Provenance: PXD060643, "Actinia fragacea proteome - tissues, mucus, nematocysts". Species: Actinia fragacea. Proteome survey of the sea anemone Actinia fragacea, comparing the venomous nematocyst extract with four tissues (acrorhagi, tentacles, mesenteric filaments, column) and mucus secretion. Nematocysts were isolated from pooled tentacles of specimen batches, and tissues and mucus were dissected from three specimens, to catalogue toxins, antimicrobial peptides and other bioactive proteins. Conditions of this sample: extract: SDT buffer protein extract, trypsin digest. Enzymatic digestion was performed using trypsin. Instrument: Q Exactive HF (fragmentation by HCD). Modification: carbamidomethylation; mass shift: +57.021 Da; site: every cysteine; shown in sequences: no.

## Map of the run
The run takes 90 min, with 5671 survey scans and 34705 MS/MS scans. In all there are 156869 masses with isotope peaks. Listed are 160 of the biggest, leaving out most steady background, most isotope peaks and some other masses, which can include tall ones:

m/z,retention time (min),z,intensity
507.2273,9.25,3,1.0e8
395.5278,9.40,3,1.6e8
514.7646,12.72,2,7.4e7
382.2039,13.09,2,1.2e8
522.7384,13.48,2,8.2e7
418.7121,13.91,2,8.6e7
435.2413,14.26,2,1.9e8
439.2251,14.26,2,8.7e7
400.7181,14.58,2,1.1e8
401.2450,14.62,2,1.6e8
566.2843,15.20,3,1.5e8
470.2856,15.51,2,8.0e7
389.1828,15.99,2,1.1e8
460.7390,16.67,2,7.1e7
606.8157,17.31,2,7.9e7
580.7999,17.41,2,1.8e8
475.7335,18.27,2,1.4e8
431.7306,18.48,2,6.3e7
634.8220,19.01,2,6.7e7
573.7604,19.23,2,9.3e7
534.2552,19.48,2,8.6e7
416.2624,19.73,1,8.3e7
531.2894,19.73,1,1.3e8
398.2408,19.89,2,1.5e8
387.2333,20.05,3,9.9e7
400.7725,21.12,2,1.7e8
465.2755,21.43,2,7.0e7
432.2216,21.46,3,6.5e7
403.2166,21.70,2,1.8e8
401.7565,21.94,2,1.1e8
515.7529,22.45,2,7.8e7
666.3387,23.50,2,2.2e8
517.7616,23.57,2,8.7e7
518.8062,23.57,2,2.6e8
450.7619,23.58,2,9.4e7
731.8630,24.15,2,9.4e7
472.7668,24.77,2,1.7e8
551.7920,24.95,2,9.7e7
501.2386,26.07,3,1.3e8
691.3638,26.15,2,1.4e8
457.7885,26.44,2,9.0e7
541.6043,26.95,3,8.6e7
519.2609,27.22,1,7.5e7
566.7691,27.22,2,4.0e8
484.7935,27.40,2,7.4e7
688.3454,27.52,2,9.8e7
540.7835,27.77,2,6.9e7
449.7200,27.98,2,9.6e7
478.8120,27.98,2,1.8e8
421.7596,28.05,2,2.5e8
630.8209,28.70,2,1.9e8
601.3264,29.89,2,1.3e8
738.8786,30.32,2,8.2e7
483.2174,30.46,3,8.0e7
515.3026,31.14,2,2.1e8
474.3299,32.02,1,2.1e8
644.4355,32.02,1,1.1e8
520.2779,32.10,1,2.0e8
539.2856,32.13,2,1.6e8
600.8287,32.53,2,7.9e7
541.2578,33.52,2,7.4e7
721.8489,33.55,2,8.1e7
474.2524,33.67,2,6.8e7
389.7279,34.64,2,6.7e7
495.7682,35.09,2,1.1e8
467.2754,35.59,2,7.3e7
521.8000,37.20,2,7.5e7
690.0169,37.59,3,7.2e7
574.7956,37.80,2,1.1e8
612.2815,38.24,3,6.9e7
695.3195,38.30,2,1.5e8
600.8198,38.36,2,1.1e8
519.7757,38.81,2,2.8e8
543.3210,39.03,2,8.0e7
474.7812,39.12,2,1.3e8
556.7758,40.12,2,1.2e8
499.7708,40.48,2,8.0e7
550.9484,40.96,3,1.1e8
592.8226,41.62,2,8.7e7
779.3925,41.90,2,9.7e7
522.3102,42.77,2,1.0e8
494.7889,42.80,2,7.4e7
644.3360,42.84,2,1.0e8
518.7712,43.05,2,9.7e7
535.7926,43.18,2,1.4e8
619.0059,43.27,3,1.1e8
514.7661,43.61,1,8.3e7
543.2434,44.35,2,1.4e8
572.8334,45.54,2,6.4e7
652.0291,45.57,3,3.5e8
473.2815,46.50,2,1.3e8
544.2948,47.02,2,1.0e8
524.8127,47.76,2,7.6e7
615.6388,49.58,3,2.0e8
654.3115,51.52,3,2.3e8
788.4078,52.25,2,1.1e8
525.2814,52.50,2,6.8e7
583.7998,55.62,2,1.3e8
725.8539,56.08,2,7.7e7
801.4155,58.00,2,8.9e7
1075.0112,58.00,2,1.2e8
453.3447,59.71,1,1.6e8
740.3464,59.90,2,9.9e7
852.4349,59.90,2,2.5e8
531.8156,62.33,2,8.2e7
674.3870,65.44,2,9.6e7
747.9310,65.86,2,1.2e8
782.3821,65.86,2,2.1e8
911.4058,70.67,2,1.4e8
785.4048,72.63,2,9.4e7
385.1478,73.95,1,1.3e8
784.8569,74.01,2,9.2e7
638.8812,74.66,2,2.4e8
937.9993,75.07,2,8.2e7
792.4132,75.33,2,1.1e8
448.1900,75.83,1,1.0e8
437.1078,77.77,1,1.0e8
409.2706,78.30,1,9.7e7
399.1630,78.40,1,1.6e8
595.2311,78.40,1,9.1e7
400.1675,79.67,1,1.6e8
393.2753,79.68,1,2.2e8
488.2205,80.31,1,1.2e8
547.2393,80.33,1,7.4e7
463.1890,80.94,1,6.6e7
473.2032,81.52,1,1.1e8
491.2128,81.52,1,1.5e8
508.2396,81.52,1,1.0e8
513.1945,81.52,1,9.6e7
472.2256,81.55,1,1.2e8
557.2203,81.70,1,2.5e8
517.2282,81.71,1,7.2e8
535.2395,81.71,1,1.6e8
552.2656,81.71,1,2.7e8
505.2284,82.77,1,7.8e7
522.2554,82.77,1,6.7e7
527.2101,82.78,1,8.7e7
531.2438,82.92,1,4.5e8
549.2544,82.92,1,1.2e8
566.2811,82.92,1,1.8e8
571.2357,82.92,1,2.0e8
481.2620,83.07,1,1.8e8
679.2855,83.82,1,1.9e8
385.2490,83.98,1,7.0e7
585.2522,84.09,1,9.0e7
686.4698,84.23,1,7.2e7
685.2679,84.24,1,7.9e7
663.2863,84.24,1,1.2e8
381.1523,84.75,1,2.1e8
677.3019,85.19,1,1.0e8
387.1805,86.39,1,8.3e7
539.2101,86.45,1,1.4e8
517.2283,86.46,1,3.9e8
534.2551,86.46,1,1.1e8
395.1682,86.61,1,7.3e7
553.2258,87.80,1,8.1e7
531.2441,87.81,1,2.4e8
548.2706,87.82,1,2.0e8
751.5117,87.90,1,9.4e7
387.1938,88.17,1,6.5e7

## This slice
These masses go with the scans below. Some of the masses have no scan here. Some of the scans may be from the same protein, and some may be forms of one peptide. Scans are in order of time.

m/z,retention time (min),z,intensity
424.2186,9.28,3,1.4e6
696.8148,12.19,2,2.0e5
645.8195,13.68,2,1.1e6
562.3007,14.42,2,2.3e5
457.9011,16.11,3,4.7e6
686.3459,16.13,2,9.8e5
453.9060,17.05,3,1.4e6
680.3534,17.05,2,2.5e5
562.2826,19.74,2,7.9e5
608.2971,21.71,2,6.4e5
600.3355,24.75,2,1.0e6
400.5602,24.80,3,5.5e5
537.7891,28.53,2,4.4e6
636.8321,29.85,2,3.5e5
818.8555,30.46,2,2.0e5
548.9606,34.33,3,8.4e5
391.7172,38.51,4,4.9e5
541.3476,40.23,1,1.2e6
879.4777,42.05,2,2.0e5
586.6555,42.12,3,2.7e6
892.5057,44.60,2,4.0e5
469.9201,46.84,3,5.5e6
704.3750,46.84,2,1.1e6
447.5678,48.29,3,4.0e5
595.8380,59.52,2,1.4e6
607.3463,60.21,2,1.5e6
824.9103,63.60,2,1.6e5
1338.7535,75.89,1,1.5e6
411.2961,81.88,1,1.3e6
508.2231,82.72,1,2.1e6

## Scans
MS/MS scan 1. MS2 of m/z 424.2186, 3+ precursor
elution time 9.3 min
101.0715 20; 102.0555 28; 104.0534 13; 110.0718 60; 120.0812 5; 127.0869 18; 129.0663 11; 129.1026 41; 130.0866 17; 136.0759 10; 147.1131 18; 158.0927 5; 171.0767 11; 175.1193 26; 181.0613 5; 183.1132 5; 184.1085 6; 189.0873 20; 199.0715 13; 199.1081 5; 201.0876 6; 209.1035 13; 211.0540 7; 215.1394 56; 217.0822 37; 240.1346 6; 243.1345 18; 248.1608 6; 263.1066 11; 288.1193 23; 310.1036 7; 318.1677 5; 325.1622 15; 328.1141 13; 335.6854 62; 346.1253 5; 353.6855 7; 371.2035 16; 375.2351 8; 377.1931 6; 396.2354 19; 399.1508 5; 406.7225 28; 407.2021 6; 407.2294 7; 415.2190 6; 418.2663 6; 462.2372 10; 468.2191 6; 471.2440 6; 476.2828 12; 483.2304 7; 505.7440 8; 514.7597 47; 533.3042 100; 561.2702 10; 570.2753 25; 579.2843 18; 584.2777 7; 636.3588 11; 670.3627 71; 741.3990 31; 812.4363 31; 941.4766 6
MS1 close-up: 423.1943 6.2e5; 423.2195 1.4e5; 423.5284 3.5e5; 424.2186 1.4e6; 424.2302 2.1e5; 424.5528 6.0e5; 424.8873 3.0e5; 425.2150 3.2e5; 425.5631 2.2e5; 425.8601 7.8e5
Peak annotations: 102.0555 imm E | 110.0718 imm H | 158.0927 y1-17 | 175.1193 y1 | 189.0873 internal ES-28 | 199.0715 internal ES-18 | 201.0876 internal EA | 209.1035 internal AH | 215.1394 a2 | 217.0822 internal ES | 243.1345 b2 | 288.1193 internal SEA | 328.1141 internal ESE-18 | 335.6854 y6^2 | 346.1253 internal ESE | 371.2035 y7^2 | 375.2351 y3 | 406.7225 y8^2 | 462.2372 y9-18^2 | 471.2440 y9^2 | 476.2828 y4 | 514.7597 y10^2 | 533.3042 y5 | 570.2753 y11-18^2 | 579.2843 y11^2 | 670.3627 y6 | 741.3990 y7 | 812.4363 y8 | 941.4766 y9
First choice: IESEAAHGTVTR
Reliability: almost certain, 99%

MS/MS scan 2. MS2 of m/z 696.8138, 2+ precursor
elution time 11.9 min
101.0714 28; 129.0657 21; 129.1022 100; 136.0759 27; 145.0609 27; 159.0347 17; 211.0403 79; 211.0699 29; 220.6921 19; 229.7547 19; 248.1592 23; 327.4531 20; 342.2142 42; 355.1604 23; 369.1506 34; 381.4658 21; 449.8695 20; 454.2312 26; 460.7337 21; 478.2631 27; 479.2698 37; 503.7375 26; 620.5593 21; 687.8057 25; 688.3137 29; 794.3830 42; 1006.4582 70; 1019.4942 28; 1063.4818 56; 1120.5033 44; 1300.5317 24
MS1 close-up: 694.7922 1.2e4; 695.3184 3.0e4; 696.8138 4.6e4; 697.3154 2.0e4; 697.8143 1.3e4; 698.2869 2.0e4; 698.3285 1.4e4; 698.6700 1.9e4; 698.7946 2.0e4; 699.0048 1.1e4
Peak annotations: none made
First choice: none found

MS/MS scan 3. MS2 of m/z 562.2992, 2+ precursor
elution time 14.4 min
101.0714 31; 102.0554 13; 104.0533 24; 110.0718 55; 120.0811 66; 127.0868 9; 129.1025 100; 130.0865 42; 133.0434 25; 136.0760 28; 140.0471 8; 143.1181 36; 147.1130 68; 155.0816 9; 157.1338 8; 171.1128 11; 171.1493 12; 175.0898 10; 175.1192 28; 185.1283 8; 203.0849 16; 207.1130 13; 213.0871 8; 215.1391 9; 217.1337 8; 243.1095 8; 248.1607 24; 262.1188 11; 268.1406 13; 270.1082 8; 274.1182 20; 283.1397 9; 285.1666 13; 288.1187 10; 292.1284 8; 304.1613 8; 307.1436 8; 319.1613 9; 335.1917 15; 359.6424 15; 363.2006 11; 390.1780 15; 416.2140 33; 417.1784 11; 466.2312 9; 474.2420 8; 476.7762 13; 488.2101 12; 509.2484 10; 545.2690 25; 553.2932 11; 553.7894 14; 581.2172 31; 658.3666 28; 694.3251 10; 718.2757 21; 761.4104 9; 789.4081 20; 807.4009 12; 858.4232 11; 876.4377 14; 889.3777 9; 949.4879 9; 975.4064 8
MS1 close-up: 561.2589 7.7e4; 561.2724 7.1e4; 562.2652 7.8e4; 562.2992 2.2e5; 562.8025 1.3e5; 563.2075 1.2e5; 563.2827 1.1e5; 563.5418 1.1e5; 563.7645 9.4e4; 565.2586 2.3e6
Peak annotations: 101.0714 a1 | 104.0533 imm M | 129.1025 y1-18 | 130.0865 y1-17 | 136.0760 imm Y | 147.1130 y1 | 248.1607 y2 | 268.1406 b2-17 | 285.1666 b2 | 335.1917 y3 | 466.2312 y4 | 553.2932 precursor-18^2 | 553.7894 precursor-17^2 | 658.3666 b5 | 761.4104 a6 | 789.4081 b6 | 858.4232 b7-18 | 876.4377 b7
First choice: QRPLYMSTK
Reliability: almost certain, 99%

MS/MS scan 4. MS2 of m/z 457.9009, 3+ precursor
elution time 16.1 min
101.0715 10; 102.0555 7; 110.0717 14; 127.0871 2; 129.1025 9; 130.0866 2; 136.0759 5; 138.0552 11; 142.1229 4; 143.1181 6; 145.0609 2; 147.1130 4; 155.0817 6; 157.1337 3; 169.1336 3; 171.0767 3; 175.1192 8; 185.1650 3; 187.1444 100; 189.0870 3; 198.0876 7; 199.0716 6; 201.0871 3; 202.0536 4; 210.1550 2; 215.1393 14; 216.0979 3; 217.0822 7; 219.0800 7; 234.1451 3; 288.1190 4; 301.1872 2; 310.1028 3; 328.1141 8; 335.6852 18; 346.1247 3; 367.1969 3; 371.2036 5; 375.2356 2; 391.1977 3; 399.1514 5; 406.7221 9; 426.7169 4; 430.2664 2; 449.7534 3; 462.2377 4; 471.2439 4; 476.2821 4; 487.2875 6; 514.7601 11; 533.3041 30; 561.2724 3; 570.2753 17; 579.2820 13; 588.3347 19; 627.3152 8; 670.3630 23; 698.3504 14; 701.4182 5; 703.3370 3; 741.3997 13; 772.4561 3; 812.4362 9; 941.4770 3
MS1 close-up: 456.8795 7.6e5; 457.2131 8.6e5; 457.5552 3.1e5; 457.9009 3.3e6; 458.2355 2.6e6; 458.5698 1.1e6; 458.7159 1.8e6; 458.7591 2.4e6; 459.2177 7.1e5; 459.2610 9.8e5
Relative to scan 1, this peptide measures about 101.05 Da heavier. Shared peaks include that scan's y7, y7^2, y8, y8^2, y9, y9^2, y10^2 and y11^2.
Peak annotations: 102.0555 imm E | 110.0717 imm H | 175.1192 y1 | 187.1444 a2 | 189.0870 internal ES-28 | 199.0716 internal ES-18 | 201.0871 internal EA | 215.1393 b2 | 217.0822 internal ES | 288.1190 internal SEA | 328.1141 internal ESE-18 | 335.6852 y6^2 | 346.1247 internal ESE | 371.2036 y7^2 | 375.2356 y3 | 406.7221 y8^2 | 462.2377 y9-18^2 | 471.2439 y9^2 | 476.2821 y4 | 514.7601 y10^2 | 533.3041 y5 | 570.2753 y11-18^2 | 579.2820 y11^2 | 627.3152 y12-17^2 | 670.3630 y6 | 741.3997 y7 | 812.4362 y8 | 941.4770 y9
First choice: TIESEAAHGTVTR
Reliability: almost certain, 99%

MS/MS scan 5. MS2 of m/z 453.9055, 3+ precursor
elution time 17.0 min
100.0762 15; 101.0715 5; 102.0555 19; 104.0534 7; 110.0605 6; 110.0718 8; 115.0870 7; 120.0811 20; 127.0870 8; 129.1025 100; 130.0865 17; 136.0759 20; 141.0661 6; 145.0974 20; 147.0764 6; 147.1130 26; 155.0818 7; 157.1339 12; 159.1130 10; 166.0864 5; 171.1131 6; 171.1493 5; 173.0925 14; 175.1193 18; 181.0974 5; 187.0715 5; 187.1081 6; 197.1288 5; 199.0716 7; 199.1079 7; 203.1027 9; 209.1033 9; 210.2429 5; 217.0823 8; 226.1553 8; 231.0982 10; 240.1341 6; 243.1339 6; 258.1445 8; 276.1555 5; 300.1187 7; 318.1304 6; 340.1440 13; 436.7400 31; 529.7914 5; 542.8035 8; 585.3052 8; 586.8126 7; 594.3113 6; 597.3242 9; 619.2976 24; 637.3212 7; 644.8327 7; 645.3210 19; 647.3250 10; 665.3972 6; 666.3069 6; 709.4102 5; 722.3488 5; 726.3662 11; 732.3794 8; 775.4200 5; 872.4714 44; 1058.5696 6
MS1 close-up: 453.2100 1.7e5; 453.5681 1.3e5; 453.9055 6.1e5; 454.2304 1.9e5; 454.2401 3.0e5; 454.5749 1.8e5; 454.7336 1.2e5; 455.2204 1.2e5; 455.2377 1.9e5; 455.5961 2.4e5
Peak annotations: 102.0555 imm E | 129.1025 y1-18 | 130.0865 y1-17 | 145.0974 a2 | 147.1130 y1 | 155.0818 b2-18 | 173.0925 b2 | 258.1445 y2-18 | 276.1555 y2 | 300.1187 internal TES-18 | 318.1304 internal TES | 436.7400 y7^2 | 529.7914 y9^2 | 585.3052 y10-18^2 | 594.3113 y10^2 | 597.3242 internal PKEEL | 644.8327 y11^2 | 647.3250 y5 | 726.3662 internal PKEELE | 775.4200 y6 | 872.4714 y7 | 1058.5696 y9
First choice: ATESVPKEELEK
Reliability: almost certain, 99%

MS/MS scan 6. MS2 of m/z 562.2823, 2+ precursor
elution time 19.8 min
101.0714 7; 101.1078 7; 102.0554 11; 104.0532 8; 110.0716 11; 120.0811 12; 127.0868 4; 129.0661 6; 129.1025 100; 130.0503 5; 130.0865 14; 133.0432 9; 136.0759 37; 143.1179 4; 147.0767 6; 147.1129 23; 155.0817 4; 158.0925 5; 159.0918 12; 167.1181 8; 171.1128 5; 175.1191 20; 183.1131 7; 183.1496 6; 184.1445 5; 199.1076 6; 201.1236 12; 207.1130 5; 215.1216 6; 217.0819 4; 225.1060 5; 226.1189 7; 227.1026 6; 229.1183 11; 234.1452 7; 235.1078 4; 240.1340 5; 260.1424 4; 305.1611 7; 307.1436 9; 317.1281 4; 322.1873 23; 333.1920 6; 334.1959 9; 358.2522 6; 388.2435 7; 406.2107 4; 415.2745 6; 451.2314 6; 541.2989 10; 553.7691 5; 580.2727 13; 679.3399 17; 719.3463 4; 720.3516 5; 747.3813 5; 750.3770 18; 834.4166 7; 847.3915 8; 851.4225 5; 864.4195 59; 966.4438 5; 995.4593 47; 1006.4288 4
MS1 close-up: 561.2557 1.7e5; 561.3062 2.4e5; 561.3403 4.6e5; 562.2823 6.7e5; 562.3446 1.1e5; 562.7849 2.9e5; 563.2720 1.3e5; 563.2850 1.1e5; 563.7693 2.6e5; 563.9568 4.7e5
Peak annotations: 101.1078 a1 | 102.0554 imm E | 104.0532 imm M | 120.0811 imm F | 158.0925 y1-17 | 175.1191 y1 | 260.1424 b2 | 305.1611 y2-17 | 317.1281 internal MNA | 322.1873 y2 | 451.2314 y3 | 553.7691 precursor-17^2 | 580.2727 y4 | 679.3399 y5 | 750.3770 y6 | 847.3915 y7-17 | 864.4195 y7 | 995.4593 y8
First choice: KMNAVEEFR
Reliability: almost certain, 99%

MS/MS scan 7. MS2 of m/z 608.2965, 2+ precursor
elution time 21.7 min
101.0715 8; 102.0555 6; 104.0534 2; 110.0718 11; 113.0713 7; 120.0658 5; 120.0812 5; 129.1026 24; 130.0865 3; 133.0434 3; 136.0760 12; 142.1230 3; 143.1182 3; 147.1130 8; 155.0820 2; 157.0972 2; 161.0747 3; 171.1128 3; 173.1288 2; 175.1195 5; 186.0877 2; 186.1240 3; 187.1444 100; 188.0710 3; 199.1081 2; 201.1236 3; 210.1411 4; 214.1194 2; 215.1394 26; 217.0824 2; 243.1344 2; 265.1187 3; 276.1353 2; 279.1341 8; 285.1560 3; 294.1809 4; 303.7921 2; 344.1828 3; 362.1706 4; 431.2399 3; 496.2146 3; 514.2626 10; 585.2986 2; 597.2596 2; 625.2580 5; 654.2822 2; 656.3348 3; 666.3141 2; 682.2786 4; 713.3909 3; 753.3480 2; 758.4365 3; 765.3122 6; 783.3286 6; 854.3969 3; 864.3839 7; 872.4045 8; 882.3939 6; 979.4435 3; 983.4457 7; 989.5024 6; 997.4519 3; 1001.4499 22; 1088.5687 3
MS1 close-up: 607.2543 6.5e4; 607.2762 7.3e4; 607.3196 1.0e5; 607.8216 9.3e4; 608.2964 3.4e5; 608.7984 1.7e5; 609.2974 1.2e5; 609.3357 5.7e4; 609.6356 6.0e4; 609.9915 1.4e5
Relative to scan 4, this peptide measures about 156.10 Da lighter. Shared peaks include scan 4's b2. Moved by the same mass: that scan's y6 to 514.2626 (y5 here), y7 to 585.2986 (y6 here), y8 to 656.3348 (y7 here).
Peak annotations: 102.0555 y1-18 | 110.0718 imm H | 120.0658 y1 | 187.1444 a2 | 201.1236 y2-18 | 215.1394 b2 | 217.0824 internal ES | 243.1344 internal IE | 344.1828 b3 | 514.2626 y5 | 585.2986 y6 | 656.3348 y7 | 854.3969 y9-18 | 872.4045 y9 | 979.4435 b10-18 | 983.4457 y10-18 | 997.4519 b10 | 1001.4499 y10
First choice: TIESEAAHGTVT
Reliability: almost certain, 99%

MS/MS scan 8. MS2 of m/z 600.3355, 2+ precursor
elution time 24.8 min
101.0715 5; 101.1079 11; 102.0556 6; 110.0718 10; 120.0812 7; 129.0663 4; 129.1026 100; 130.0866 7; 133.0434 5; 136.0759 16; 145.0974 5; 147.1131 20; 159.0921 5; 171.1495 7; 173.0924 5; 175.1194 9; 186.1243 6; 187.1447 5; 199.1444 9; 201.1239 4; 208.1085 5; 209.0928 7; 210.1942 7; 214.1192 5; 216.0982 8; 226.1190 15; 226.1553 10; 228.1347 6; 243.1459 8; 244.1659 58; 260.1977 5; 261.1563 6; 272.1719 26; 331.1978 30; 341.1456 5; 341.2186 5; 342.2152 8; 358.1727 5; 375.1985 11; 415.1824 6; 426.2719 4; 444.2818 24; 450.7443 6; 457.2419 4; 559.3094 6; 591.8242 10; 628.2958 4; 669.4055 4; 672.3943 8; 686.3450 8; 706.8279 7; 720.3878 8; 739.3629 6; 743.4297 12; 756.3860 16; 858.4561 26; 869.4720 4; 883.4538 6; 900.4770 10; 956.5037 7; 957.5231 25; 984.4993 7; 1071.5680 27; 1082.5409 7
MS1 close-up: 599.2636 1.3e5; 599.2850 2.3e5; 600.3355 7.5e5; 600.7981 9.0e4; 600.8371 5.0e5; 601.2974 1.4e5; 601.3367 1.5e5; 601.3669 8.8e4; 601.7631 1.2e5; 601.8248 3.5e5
Peak annotations: 101.1079 a1 | 129.1026 y1-18 | 130.0866 y1-17 | 147.1131 y1 | 186.1243 internal NV-28 | 201.1239 internal IS | 214.1192 internal NV | 226.1190 b2-17 | 226.1553 y2-18 | 243.1459 b2 | 244.1659 y2 | 331.1978 y3 | 342.2152 b3 | 415.1824 internal DALD | 426.2719 y4-18 | 444.2818 y4 | 457.2419 b4 | 559.3094 y5 | 591.8242 precursor-17^2 | 672.3943 y6 | 739.3629 b7-17 | 743.4297 y7 | 756.3860 b7 | 858.4561 y8 | 869.4720 b8 | 956.5037 b9 | 957.5231 y9 | 1071.5680 y10
First choice: KNVDALDISPK
Reliability: almost certain, 99%

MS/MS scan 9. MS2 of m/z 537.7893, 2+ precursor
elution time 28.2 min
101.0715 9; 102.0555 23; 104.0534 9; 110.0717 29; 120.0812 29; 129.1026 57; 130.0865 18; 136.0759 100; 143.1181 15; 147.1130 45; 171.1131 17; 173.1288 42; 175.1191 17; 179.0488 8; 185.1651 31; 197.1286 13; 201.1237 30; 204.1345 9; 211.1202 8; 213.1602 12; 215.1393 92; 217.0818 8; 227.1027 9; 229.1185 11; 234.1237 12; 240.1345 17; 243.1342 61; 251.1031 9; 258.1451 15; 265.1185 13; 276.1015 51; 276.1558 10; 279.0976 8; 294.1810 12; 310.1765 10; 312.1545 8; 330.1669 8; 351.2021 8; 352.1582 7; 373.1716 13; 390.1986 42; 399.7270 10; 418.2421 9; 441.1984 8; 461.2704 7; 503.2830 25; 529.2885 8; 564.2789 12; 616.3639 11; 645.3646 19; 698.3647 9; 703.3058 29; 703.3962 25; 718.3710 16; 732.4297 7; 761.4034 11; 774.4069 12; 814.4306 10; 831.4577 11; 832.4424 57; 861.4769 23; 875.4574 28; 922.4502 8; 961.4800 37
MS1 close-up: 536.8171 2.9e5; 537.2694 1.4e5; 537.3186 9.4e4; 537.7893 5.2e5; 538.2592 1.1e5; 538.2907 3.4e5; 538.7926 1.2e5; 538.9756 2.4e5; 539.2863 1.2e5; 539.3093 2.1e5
Peak annotations: 102.0555 imm E | 129.1026 y1-18 | 130.0865 y1-17 | 147.1130 y1 | 215.1393 a2 | 243.1342 b2 | 258.1451 y2-18 | 276.1558 y2 | 312.1545 internal ESL-18 | 330.1669 internal ESL | 373.1716 y3-17 | 390.1986 y3 | 441.1984 b4-18 | 503.2830 y4 | 616.3639 y5 | 703.3962 y6 | 814.4306 y7-18 | 832.4424 y7 | 961.4800 y8
First choice: IEESLINEK
Reliability: almost certain, 99%

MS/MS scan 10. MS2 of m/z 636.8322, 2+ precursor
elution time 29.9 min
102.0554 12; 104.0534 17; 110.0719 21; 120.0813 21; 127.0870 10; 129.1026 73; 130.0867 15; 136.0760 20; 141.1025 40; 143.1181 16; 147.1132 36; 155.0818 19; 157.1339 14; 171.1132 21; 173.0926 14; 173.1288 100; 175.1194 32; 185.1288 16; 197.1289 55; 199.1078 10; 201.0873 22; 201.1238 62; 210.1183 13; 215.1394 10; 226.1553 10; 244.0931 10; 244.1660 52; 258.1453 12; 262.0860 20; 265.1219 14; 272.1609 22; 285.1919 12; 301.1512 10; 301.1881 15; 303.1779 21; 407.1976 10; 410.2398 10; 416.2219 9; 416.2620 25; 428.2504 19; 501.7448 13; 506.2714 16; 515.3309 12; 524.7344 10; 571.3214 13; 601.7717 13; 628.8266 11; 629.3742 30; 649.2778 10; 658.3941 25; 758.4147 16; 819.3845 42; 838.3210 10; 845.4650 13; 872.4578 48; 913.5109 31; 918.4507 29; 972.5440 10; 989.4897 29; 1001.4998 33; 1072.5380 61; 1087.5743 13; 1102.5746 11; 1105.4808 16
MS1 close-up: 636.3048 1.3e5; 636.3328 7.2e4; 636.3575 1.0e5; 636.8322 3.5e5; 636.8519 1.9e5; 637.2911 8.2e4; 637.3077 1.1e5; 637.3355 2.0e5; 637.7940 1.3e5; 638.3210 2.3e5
Peak annotations: 102.0554 imm E | 173.1288 a2 | 175.1194 y1 | 201.1238 b2 | 244.1660 a3 | 272.1609 b3 | 303.1779 y2 | 416.2620 y3 | 515.3309 y4 | 629.3742 y5 | 758.4147 y6 | 872.4578 y7 | 1001.4998 y8 | 1072.5380 y9
First choice: SLAENENVLQR
Reliability: almost certain, 99%

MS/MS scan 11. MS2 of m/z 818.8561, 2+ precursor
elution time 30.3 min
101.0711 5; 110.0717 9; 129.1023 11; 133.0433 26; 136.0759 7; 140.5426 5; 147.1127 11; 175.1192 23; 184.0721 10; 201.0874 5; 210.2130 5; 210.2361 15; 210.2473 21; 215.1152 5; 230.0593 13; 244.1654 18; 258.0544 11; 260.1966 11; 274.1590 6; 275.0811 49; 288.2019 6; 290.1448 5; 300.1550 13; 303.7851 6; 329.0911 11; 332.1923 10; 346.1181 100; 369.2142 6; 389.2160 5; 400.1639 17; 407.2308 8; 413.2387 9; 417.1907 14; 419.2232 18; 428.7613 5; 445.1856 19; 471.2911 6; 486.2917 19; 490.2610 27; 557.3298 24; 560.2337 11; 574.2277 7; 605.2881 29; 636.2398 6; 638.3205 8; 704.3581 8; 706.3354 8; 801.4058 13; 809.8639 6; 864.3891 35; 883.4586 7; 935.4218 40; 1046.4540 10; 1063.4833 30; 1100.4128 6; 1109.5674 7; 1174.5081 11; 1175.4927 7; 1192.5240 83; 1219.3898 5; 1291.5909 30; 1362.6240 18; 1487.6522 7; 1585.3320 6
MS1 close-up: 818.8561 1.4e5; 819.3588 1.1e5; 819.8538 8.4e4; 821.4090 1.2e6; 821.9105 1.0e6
Peak annotations: 101.0711 imm Q | 133.0433 a1 | 175.1192 y1 | 258.0544 b2-17 | 275.0811 b2 | 290.1448 y2 | 300.1550 internal AVE | 329.0911 b3-17 | 346.1181 b3 | 389.2160 y3 | 417.1907 a4 | 445.1856 b4 | 490.2610 y4 | 574.2277 b5 | 605.2881 y5 | 704.3581 y6 | 864.3891 y7 | 935.4218 y8 | 1046.4540 y9-17 | 1063.4833 y9 | 1174.5081 y10-18 | 1175.4927 y10-17 | 1192.5240 y10 | 1291.5909 y11 | 1362.6240 y12
First choice: CNAVEQACVDTVDR
Reliability: almost certain, 99%

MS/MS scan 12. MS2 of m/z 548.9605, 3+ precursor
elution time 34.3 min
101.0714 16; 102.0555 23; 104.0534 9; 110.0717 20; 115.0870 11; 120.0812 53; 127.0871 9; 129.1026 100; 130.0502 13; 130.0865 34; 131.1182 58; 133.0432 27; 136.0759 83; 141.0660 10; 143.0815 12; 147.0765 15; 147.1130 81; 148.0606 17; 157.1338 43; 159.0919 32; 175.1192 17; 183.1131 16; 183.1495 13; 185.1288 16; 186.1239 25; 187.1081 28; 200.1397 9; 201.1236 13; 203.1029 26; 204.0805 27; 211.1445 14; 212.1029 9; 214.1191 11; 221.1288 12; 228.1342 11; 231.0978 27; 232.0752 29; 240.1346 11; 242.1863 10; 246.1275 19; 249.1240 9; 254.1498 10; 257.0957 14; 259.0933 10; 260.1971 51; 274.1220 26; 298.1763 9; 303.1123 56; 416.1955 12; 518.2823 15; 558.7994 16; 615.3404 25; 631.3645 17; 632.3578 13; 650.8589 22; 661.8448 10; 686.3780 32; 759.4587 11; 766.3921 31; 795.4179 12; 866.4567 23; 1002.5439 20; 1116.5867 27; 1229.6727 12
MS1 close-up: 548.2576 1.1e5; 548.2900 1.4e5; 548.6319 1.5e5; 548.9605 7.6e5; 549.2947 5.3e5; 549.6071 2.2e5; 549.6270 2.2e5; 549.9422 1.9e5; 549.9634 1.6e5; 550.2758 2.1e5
Peak annotations: 101.0714 imm Q | 102.0555 imm E | 129.1026 y1-18 | 130.0865 y1-17 | 133.0432 imm C(cam) | 147.1130 y1 | 242.1863 y2-18 | 246.1275 a2 | 260.1971 y2 | 274.1220 b2 | 303.1123 internal CAA | 416.1955 b4 | 518.2823 y4 | 558.7994 y9^2 | 615.3404 y10^2 | 631.3645 y5 | 650.8589 y11^2 | 686.3780 y12^2 | 759.4587 y6 | 766.3921 y13^2 | 1002.5439 y8 | 1116.5867 y9 | 1229.6727 y10
First choice: ICAALNDQKIEEIK
Reliability: almost certain, 99%

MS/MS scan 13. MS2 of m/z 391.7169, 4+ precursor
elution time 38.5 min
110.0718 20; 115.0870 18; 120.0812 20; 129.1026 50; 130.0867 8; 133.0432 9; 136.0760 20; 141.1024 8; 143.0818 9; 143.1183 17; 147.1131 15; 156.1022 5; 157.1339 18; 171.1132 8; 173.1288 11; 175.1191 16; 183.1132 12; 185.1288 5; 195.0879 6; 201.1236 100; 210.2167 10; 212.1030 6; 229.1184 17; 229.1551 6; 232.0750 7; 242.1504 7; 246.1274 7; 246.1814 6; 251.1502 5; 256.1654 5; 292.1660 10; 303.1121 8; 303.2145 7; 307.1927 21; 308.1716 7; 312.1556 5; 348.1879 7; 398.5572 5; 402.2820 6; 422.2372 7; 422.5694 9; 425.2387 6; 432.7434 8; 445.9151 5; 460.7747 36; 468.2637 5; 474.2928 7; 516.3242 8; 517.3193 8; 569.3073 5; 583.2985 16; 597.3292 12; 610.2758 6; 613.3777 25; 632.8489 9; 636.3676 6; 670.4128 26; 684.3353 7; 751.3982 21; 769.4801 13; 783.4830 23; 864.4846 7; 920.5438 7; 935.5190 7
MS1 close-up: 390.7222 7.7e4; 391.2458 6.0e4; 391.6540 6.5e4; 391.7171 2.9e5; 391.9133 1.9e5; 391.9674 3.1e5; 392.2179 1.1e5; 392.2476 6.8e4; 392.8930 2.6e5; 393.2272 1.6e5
Peak annotations: 110.0718 imm H | 115.0870 internal AA-28 | 133.0432 imm C(cam) | 143.0818 internal AA | 143.1183 internal GL-28 | 157.1339 internal LA-28 | 171.1132 internal GL | 175.1191 y1 | 185.1288 internal LA | 195.0879 internal HG | 201.1236 a2 | 212.1030 internal PN | 229.1184 b2 | 232.0750 internal AC | 251.1502 internal IH | 256.1654 internal LAA | 303.1121 internal AAC | 303.2145 y2 | 307.1927 y5^2 | 308.1716 internal IHG | 398.5572 y10^3 | 402.2820 y3 | 422.2372 y11^3 | 422.5694 y11^3 iso1 | 445.9151 y12^3 | 460.7747 y8^2 | 516.3242 y4 | 517.3193 y9^2 | 597.3292 y10^2 | 613.3777 y5 | 632.8489 y11^2 | 783.4830 y7 | 920.5438 y8
First choice: DLAACIHGLPNVKR
Reliability: almost certain, 99%

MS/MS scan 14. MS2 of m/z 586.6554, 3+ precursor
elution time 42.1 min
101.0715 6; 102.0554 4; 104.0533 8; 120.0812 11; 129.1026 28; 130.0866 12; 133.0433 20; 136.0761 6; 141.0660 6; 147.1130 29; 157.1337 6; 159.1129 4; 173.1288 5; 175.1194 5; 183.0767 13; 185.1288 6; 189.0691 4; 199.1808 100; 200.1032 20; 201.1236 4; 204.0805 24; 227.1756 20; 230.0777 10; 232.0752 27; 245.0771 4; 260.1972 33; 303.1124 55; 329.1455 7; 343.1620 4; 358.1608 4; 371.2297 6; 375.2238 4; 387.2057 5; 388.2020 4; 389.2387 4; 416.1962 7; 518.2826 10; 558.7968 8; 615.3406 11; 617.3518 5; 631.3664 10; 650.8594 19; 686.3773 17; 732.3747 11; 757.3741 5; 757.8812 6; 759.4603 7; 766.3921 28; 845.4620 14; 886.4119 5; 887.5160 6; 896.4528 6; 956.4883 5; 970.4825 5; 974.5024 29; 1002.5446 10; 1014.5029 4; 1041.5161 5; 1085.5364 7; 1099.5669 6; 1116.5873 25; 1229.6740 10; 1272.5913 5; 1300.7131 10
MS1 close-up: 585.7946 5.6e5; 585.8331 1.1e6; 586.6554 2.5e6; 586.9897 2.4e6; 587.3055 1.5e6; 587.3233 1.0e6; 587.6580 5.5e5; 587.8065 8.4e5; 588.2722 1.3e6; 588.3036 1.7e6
Relative to scan 12, the neutral mass is about 113.08 Da heavier. Recurring here: scan 12's y8, y9, y9^2, y10, y10^2, y11^2, y12^2 and y13^2. Shifted by that mass: scan 12's b2 to 387.2057 (b3 here).
Peak annotations: 101.0715 imm Q | 102.0554 imm E | 129.1026 y1-18 | 130.0866 y1-17 | 133.0433 imm C(cam) | 147.1130 y1 | 157.1337 internal AL-28 | 185.1288 internal AL | 199.1808 a2 | 204.0805 internal CA-28 | 227.1756 b2 | 230.0777 internal ND | 232.0752 internal CA | 260.1972 y2 | 303.1124 internal CAA | 343.1620 internal LND | 371.2297 y3-18 | 387.2057 b3 | 389.2387 y3 | 416.1962 internal ICAA | 518.2826 y4 | 558.7968 y9^2 | 615.3406 y10^2 | 631.3664 y5 | 650.8594 y11^2 | 686.3773 y12^2 | 757.8812 y13-17^2 | 759.4603 y6 | 766.3921 y13^2 | 887.5160 y7 | 1002.5446 y8 | 1099.5669 y9-17 | 1116.5873 y9 | 1229.6740 y10 | 1300.7131 y11
First choice: IICAALNDQKIEEIK
Reliability: almost certain, 99%

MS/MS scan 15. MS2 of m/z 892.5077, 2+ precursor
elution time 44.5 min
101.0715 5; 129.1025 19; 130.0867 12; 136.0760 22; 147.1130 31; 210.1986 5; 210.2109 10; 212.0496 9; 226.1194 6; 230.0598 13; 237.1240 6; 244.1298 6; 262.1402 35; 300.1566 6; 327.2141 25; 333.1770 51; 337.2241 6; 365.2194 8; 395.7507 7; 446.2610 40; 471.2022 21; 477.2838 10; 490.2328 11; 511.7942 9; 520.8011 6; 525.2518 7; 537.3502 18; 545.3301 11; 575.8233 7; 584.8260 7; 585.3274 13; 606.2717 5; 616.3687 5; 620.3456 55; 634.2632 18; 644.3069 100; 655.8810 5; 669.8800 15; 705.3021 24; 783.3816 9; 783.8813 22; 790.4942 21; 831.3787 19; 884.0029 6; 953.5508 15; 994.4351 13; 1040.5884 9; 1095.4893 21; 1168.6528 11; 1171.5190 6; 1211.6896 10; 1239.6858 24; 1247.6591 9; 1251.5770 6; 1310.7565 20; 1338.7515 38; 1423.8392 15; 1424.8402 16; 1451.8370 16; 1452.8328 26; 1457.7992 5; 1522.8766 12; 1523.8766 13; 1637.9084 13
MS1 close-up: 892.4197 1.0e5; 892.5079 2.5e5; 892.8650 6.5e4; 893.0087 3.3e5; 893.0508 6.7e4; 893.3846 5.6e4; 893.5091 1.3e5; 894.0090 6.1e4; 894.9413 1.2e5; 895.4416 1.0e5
Peak annotations: 101.0715 imm Q | 129.1025 y1-18 | 130.0867 y1-17 | 136.0760 imm Y | 147.1130 y1 | 244.1298 y2-18 | 262.1402 y2 | 300.1566 internal IAD | 327.2141 b3 | 333.1770 y3 | 365.2194 internal PLPG | 395.7507 b8^2 | 446.2610 y4 | 477.2838 b9^2 | 511.7942 b10-18^2 | 520.8011 b10^2 | 537.3502 b5 | 545.3301 y5 | 575.8233 b11-18^2 | 584.8260 b11^2 | 616.3687 y6 | 620.3456 b12^2 | 669.8800 b13^2 | 790.4942 b8 | 953.5508 b9 | 1040.5884 b10 | 1168.6528 b11 | 1211.6896 a12 | 1239.6858 b12 | 1247.6591 y12 | 1310.7565 a13 | 1338.7515 b13 | 1423.8392 a14 | 1424.8402 a14 iso1 | 1451.8370 b14 | 1452.8328 b14 iso1 | 1457.7992 y14 | 1522.8766 b15 | 1523.8766 b15 iso1 | 1637.9084 b16
First choice: GIRPLPGVYSQAVIADK
Reliability: almost certain, 99%

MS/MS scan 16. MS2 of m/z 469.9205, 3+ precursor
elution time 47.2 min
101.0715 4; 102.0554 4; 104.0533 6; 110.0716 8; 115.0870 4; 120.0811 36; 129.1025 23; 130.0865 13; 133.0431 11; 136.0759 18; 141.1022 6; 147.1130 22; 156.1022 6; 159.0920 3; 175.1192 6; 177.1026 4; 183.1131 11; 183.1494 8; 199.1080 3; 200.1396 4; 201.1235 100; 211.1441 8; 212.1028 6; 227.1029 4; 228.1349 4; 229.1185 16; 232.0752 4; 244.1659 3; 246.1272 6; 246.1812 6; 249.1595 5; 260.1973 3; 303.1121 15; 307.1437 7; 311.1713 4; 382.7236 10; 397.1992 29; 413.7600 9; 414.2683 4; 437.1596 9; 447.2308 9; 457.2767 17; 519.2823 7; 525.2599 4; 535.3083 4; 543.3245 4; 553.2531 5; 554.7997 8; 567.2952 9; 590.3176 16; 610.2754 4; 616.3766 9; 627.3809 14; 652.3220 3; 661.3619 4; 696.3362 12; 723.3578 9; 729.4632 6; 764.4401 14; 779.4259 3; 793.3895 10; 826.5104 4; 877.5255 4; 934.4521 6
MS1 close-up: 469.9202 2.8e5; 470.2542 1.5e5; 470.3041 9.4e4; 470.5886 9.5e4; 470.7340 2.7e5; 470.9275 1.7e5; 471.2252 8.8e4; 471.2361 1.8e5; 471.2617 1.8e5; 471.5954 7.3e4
Against scan 13, the neutral mass is about 156.10 Da lighter. The peaks in common include scan 13's b2. Shifted by that mass: scan 13's y2 to 147.1130 (y1 here), y3 to 246.1812 (y2 here), y5 to 457.2767 (y4 here), y7 to 627.3809 (y6 here), y8 to 764.4401 (y7 here).
Peak annotations: 110.0716 imm H | 129.1025 y1-18 | 130.0865 y1-17 | 133.0431 imm C(cam) | 147.1130 y1 | 183.1494 internal LP-28 | 201.1235 a2 | 211.1441 internal LP | 212.1028 internal PN | 229.1185 b2 | 232.0752 internal AC | 246.1812 y2 | 303.1121 internal AAC | 311.1713 internal PNV | 382.7236 y7^2 | 457.2767 y4 | 519.2823 y9^2 | 554.7997 y10^2 | 590.3176 y11^2 | 627.3809 y6 | 764.4401 y7 | 877.5255 y8
First choice: DLAACIHGLPNVK
Reliability: almost certain, 99%

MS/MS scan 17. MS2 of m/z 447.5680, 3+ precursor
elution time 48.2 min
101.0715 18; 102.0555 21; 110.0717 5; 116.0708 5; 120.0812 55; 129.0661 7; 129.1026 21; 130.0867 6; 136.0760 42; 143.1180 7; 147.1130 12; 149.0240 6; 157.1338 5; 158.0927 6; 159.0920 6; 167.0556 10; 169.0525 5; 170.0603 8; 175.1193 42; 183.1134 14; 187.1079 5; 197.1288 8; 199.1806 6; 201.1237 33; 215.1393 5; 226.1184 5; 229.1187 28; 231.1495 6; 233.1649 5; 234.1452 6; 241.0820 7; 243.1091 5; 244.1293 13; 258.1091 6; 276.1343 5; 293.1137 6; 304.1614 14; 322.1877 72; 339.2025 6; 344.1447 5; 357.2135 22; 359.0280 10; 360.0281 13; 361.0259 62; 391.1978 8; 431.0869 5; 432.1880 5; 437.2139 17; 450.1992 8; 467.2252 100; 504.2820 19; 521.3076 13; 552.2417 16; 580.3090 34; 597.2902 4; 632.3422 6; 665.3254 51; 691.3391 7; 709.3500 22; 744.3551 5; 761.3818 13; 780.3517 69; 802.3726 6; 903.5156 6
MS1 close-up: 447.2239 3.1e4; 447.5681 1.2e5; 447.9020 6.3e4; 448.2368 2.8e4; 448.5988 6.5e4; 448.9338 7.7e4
Peak annotations: 101.0715 imm Q | 102.0555 imm E | 120.0812 imm F | 136.0760 imm Y | 158.0927 y1-17 | 175.1193 y1 | 226.1184 b2-18 | 244.1293 b2 | 304.1614 y2 | 339.2025 b3-18 | 357.2135 b3 | 450.1992 y3-17 | 467.2252 y3 | 504.2820 b4 | 580.3090 y4 | 632.3422 b5 | 691.3391 y5-18 | 709.3500 y5 | 744.3551 b6-17 | 761.3818 b6
First choice: KDIFQEIYER
Reliability: almost certain, 99%

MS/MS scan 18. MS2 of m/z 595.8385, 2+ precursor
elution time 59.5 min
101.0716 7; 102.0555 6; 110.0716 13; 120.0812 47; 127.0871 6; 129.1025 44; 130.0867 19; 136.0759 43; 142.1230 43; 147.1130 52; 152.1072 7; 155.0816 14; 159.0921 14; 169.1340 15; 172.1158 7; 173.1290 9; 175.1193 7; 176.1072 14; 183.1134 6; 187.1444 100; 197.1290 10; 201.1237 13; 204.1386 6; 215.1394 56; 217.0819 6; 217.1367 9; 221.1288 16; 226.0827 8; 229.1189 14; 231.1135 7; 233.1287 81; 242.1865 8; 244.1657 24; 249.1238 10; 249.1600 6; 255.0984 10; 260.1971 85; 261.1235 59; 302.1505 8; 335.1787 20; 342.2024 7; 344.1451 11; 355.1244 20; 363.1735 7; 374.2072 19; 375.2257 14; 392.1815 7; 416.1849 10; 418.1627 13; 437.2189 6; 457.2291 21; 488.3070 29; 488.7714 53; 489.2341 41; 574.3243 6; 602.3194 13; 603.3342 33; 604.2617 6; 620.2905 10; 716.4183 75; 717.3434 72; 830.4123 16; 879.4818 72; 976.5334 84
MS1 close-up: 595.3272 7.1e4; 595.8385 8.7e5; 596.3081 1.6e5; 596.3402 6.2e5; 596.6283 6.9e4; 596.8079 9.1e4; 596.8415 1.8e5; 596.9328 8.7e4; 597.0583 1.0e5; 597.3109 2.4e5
Peak annotations: 129.1025 y1-18 | 130.0867 y1-17 | 136.0759 imm Y | 147.1130 y1 | 187.1444 a2 | 197.1290 b2-18 | 201.1237 internal LD-28 | 215.1394 b2 | 229.1189 internal LD | 233.1287 internal PY-28 | 242.1865 y2-18 | 260.1971 y2 | 261.1235 internal PY | 342.2024 internal LDL | 344.1451 internal DLD | 374.2072 internal PYL | 375.2257 y3 | 392.1815 internal YLD | 457.2291 internal LDLD | 488.3070 y4 | 488.7714 y8^2 | 489.2341 internal PYLD | 602.3194 internal PYLDL | 603.3342 y5 | 716.4183 y6 | 717.3434 internal PYLDLD | 879.4818 y7 | 976.5334 y8
First choice: ITPYLDLDIK
Reliability: almost certain, 99%

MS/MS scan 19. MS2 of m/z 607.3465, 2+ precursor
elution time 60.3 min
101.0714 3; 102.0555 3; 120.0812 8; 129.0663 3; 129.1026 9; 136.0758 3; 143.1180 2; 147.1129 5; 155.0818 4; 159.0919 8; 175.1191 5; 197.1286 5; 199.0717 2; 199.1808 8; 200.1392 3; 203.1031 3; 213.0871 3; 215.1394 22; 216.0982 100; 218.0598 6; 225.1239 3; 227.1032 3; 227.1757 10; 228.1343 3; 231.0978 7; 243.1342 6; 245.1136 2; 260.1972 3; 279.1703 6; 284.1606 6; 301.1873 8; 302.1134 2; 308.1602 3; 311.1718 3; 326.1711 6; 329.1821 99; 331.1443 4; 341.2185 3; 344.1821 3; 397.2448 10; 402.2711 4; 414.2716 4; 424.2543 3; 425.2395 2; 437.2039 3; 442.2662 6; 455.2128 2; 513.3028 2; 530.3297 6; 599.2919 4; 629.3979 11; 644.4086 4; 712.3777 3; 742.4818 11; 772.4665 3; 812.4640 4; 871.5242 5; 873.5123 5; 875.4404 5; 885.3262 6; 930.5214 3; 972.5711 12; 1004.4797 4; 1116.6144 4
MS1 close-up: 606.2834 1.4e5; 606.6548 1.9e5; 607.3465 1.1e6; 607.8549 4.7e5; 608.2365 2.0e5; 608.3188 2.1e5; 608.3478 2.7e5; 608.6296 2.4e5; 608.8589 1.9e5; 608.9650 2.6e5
Peak annotations: 101.0714 imm Q | 155.0818 b2 | 159.0919 imm W | 175.1191 y1 | 644.4086 y6 | 772.4665 y7 | 873.5123 y8 | 1116.6144 y10
First choice: PGWTQSIVIGR
Reliability: about even, 60%
Alternatives: DPKTRNEILK (less likely, 20%); something unlisted (less likely, 20%)
Another sequence also explains some of the peaks.

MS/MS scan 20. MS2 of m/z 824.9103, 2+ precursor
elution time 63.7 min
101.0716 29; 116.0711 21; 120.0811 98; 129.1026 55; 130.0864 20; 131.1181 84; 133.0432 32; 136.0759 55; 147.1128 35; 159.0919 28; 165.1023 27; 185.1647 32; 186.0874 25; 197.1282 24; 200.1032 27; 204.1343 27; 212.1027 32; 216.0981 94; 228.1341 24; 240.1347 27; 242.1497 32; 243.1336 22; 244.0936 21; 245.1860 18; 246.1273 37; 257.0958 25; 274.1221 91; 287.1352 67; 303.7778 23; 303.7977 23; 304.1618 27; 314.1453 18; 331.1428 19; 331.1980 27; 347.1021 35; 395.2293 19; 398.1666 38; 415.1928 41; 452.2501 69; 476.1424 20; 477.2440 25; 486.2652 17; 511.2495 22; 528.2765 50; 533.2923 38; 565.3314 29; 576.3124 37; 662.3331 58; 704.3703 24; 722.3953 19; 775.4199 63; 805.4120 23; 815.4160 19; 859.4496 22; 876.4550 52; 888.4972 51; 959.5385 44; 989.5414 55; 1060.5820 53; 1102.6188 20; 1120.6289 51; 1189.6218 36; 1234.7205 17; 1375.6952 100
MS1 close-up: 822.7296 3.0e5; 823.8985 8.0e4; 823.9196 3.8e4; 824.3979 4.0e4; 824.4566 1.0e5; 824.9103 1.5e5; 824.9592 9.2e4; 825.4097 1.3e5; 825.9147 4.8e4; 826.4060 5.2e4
Peak annotations: 129.1026 y1-18 | 130.0864 y1-17 | 133.0432 imm C(cam) | 147.1128 y1 | 204.1343 y2 | 246.1273 a2 | 274.1221 b2 | 331.1428 b3 | 347.1021 internal CGE | 476.1424 internal CGEE | 533.2923 y5 | 662.3331 y6 | 775.4199 y7 | 888.4972 y8 | 959.5385 y9 | 1060.5820 y10 | 1189.6218 y11 | 1375.6952 y13
First choice: ICGEETALIESLEGK
Reliability: almost certain, 99%

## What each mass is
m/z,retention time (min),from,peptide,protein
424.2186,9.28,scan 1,IESEAAHGTVTR,Isocitrate dehydrogenase [NADP] (A0A6P8IQ88)
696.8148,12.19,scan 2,unassigned,-
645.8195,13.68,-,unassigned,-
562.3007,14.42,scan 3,QRPLYMSTK,Isocitrate dehydrogenase [NADP] (A0A6P8IQ88)
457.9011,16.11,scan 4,TIESEAAHGTVTR,Isocitrate dehydrogenase [NADP] (A0A6P8IQ88)
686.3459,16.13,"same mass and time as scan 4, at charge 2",TIESEAAHGTVTR,Isocitrate dehydrogenase [NADP] (A0A6P8IQ88)
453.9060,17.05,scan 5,ATESVPKEELEK,GrpE protein homolog (A0A6P8IZZ6)
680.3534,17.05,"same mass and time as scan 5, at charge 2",ATESVPKEELEK,GrpE protein homolog (A0A6P8IZZ6)
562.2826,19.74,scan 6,KMNAVEEFR,Adenylyl cyclase-associated protein 1-like isoform X1 (A0A6P8HUW0)
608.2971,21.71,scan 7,TIESEAAHGTVT,Isocitrate dehydrogenase [NADP] (A0A6P8IQ88)
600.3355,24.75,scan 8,KNVDALDISPK,Methyltransferase-like protein 27 (A0A6P8IHB2)
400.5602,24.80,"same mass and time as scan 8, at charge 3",KNVDALDISPK,Methyltransferase-like protein 27 (A0A6P8IHB2)
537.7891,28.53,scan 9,IEESLINEK,Methyltransferase-like protein 27 (A0A6P8IHB2)
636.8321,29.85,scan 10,SLAENENVLQR,GrpE protein homolog (A0A6P8IZZ6)
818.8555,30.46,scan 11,CNAVEQACVDTVDR,Isocitrate dehydrogenase [NADP] (A0A6P8IQ88)
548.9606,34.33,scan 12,ICAALNDQKIEEIK,Methyltransferase-like protein 27 (A0A6P8IHB2)
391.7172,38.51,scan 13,DLAACIHGLPNVKR,Isocitrate dehydrogenase [NADP] (A0A6P8IQ88)
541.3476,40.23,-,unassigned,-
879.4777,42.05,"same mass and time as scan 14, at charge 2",IICAALNDQKIEEIK,Methyltransferase-like protein 27 (A0A6P8IHB2)
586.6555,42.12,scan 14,IICAALNDQKIEEIK,Methyltransferase-like protein 27 (A0A6P8IHB2)
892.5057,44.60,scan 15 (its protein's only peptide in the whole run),GIRPLPGVYSQAVIADK,2-iminobutanoate/2-iminopropanoate deaminase-like isoform X1 (A0A6P8H5L8) (rests on one peptide)
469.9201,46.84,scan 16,DLAACIHGLPNVK,Isocitrate dehydrogenase [NADP] (A0A6P8IQ88)
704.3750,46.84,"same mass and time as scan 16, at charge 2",DLAACIHGLPNVK,Isocitrate dehydrogenase [NADP] (A0A6P8IQ88)
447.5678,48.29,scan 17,KDIFQEIYER,Isocitrate dehydrogenase [NADP] (A0A6P8IQ88)
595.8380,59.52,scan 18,ITPYLDLDIK,Isocitrate dehydrogenase [NADP] (A0A6P8IQ88)
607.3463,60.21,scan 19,PGWTQSIVIGR (uncertain),"Isocitrate dehydrogenase [NADP] (A0A6P8IQ88), if the peptide is right"
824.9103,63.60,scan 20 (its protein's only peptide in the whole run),ICGEETALIESLEGK,"NADH dehydrogenase [ubiquinone] flavoprotein 1, mitochondrial (A0A6P8ITQ9) (rests on one peptide)"
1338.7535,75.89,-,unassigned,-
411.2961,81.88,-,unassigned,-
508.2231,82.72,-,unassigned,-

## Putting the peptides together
- Scans 1, 3, 4, 7, 11, 13, 16, 17 and 18: 9 peptides of Isocitrate dehydrogenase [NADP] (LOC116303639, A0A6P8IQ88, Actinia tenebrosa). These scans cover residues 69-78, 241-249, 261-270, 339-351, 393-406 and 412-425 of its 448 residues. Scan 19 may belong here too.
- Scans 5 and 10: 2 peptides of GrpE protein homolog (LOC116305516, A0A6P8IZZ6, Actinia tenebrosa). These scans cover residues 94-104 and 134-145 of its 230 residues.
- Scans 8, 9, 12 and 14: 4 peptides of Methyltransferase-like protein 27 (LOC116301139, A0A6P8IHB2, Actinia tenebrosa). These scans cover residues 89-99, 113-127 and 167-175 of its 224 residues.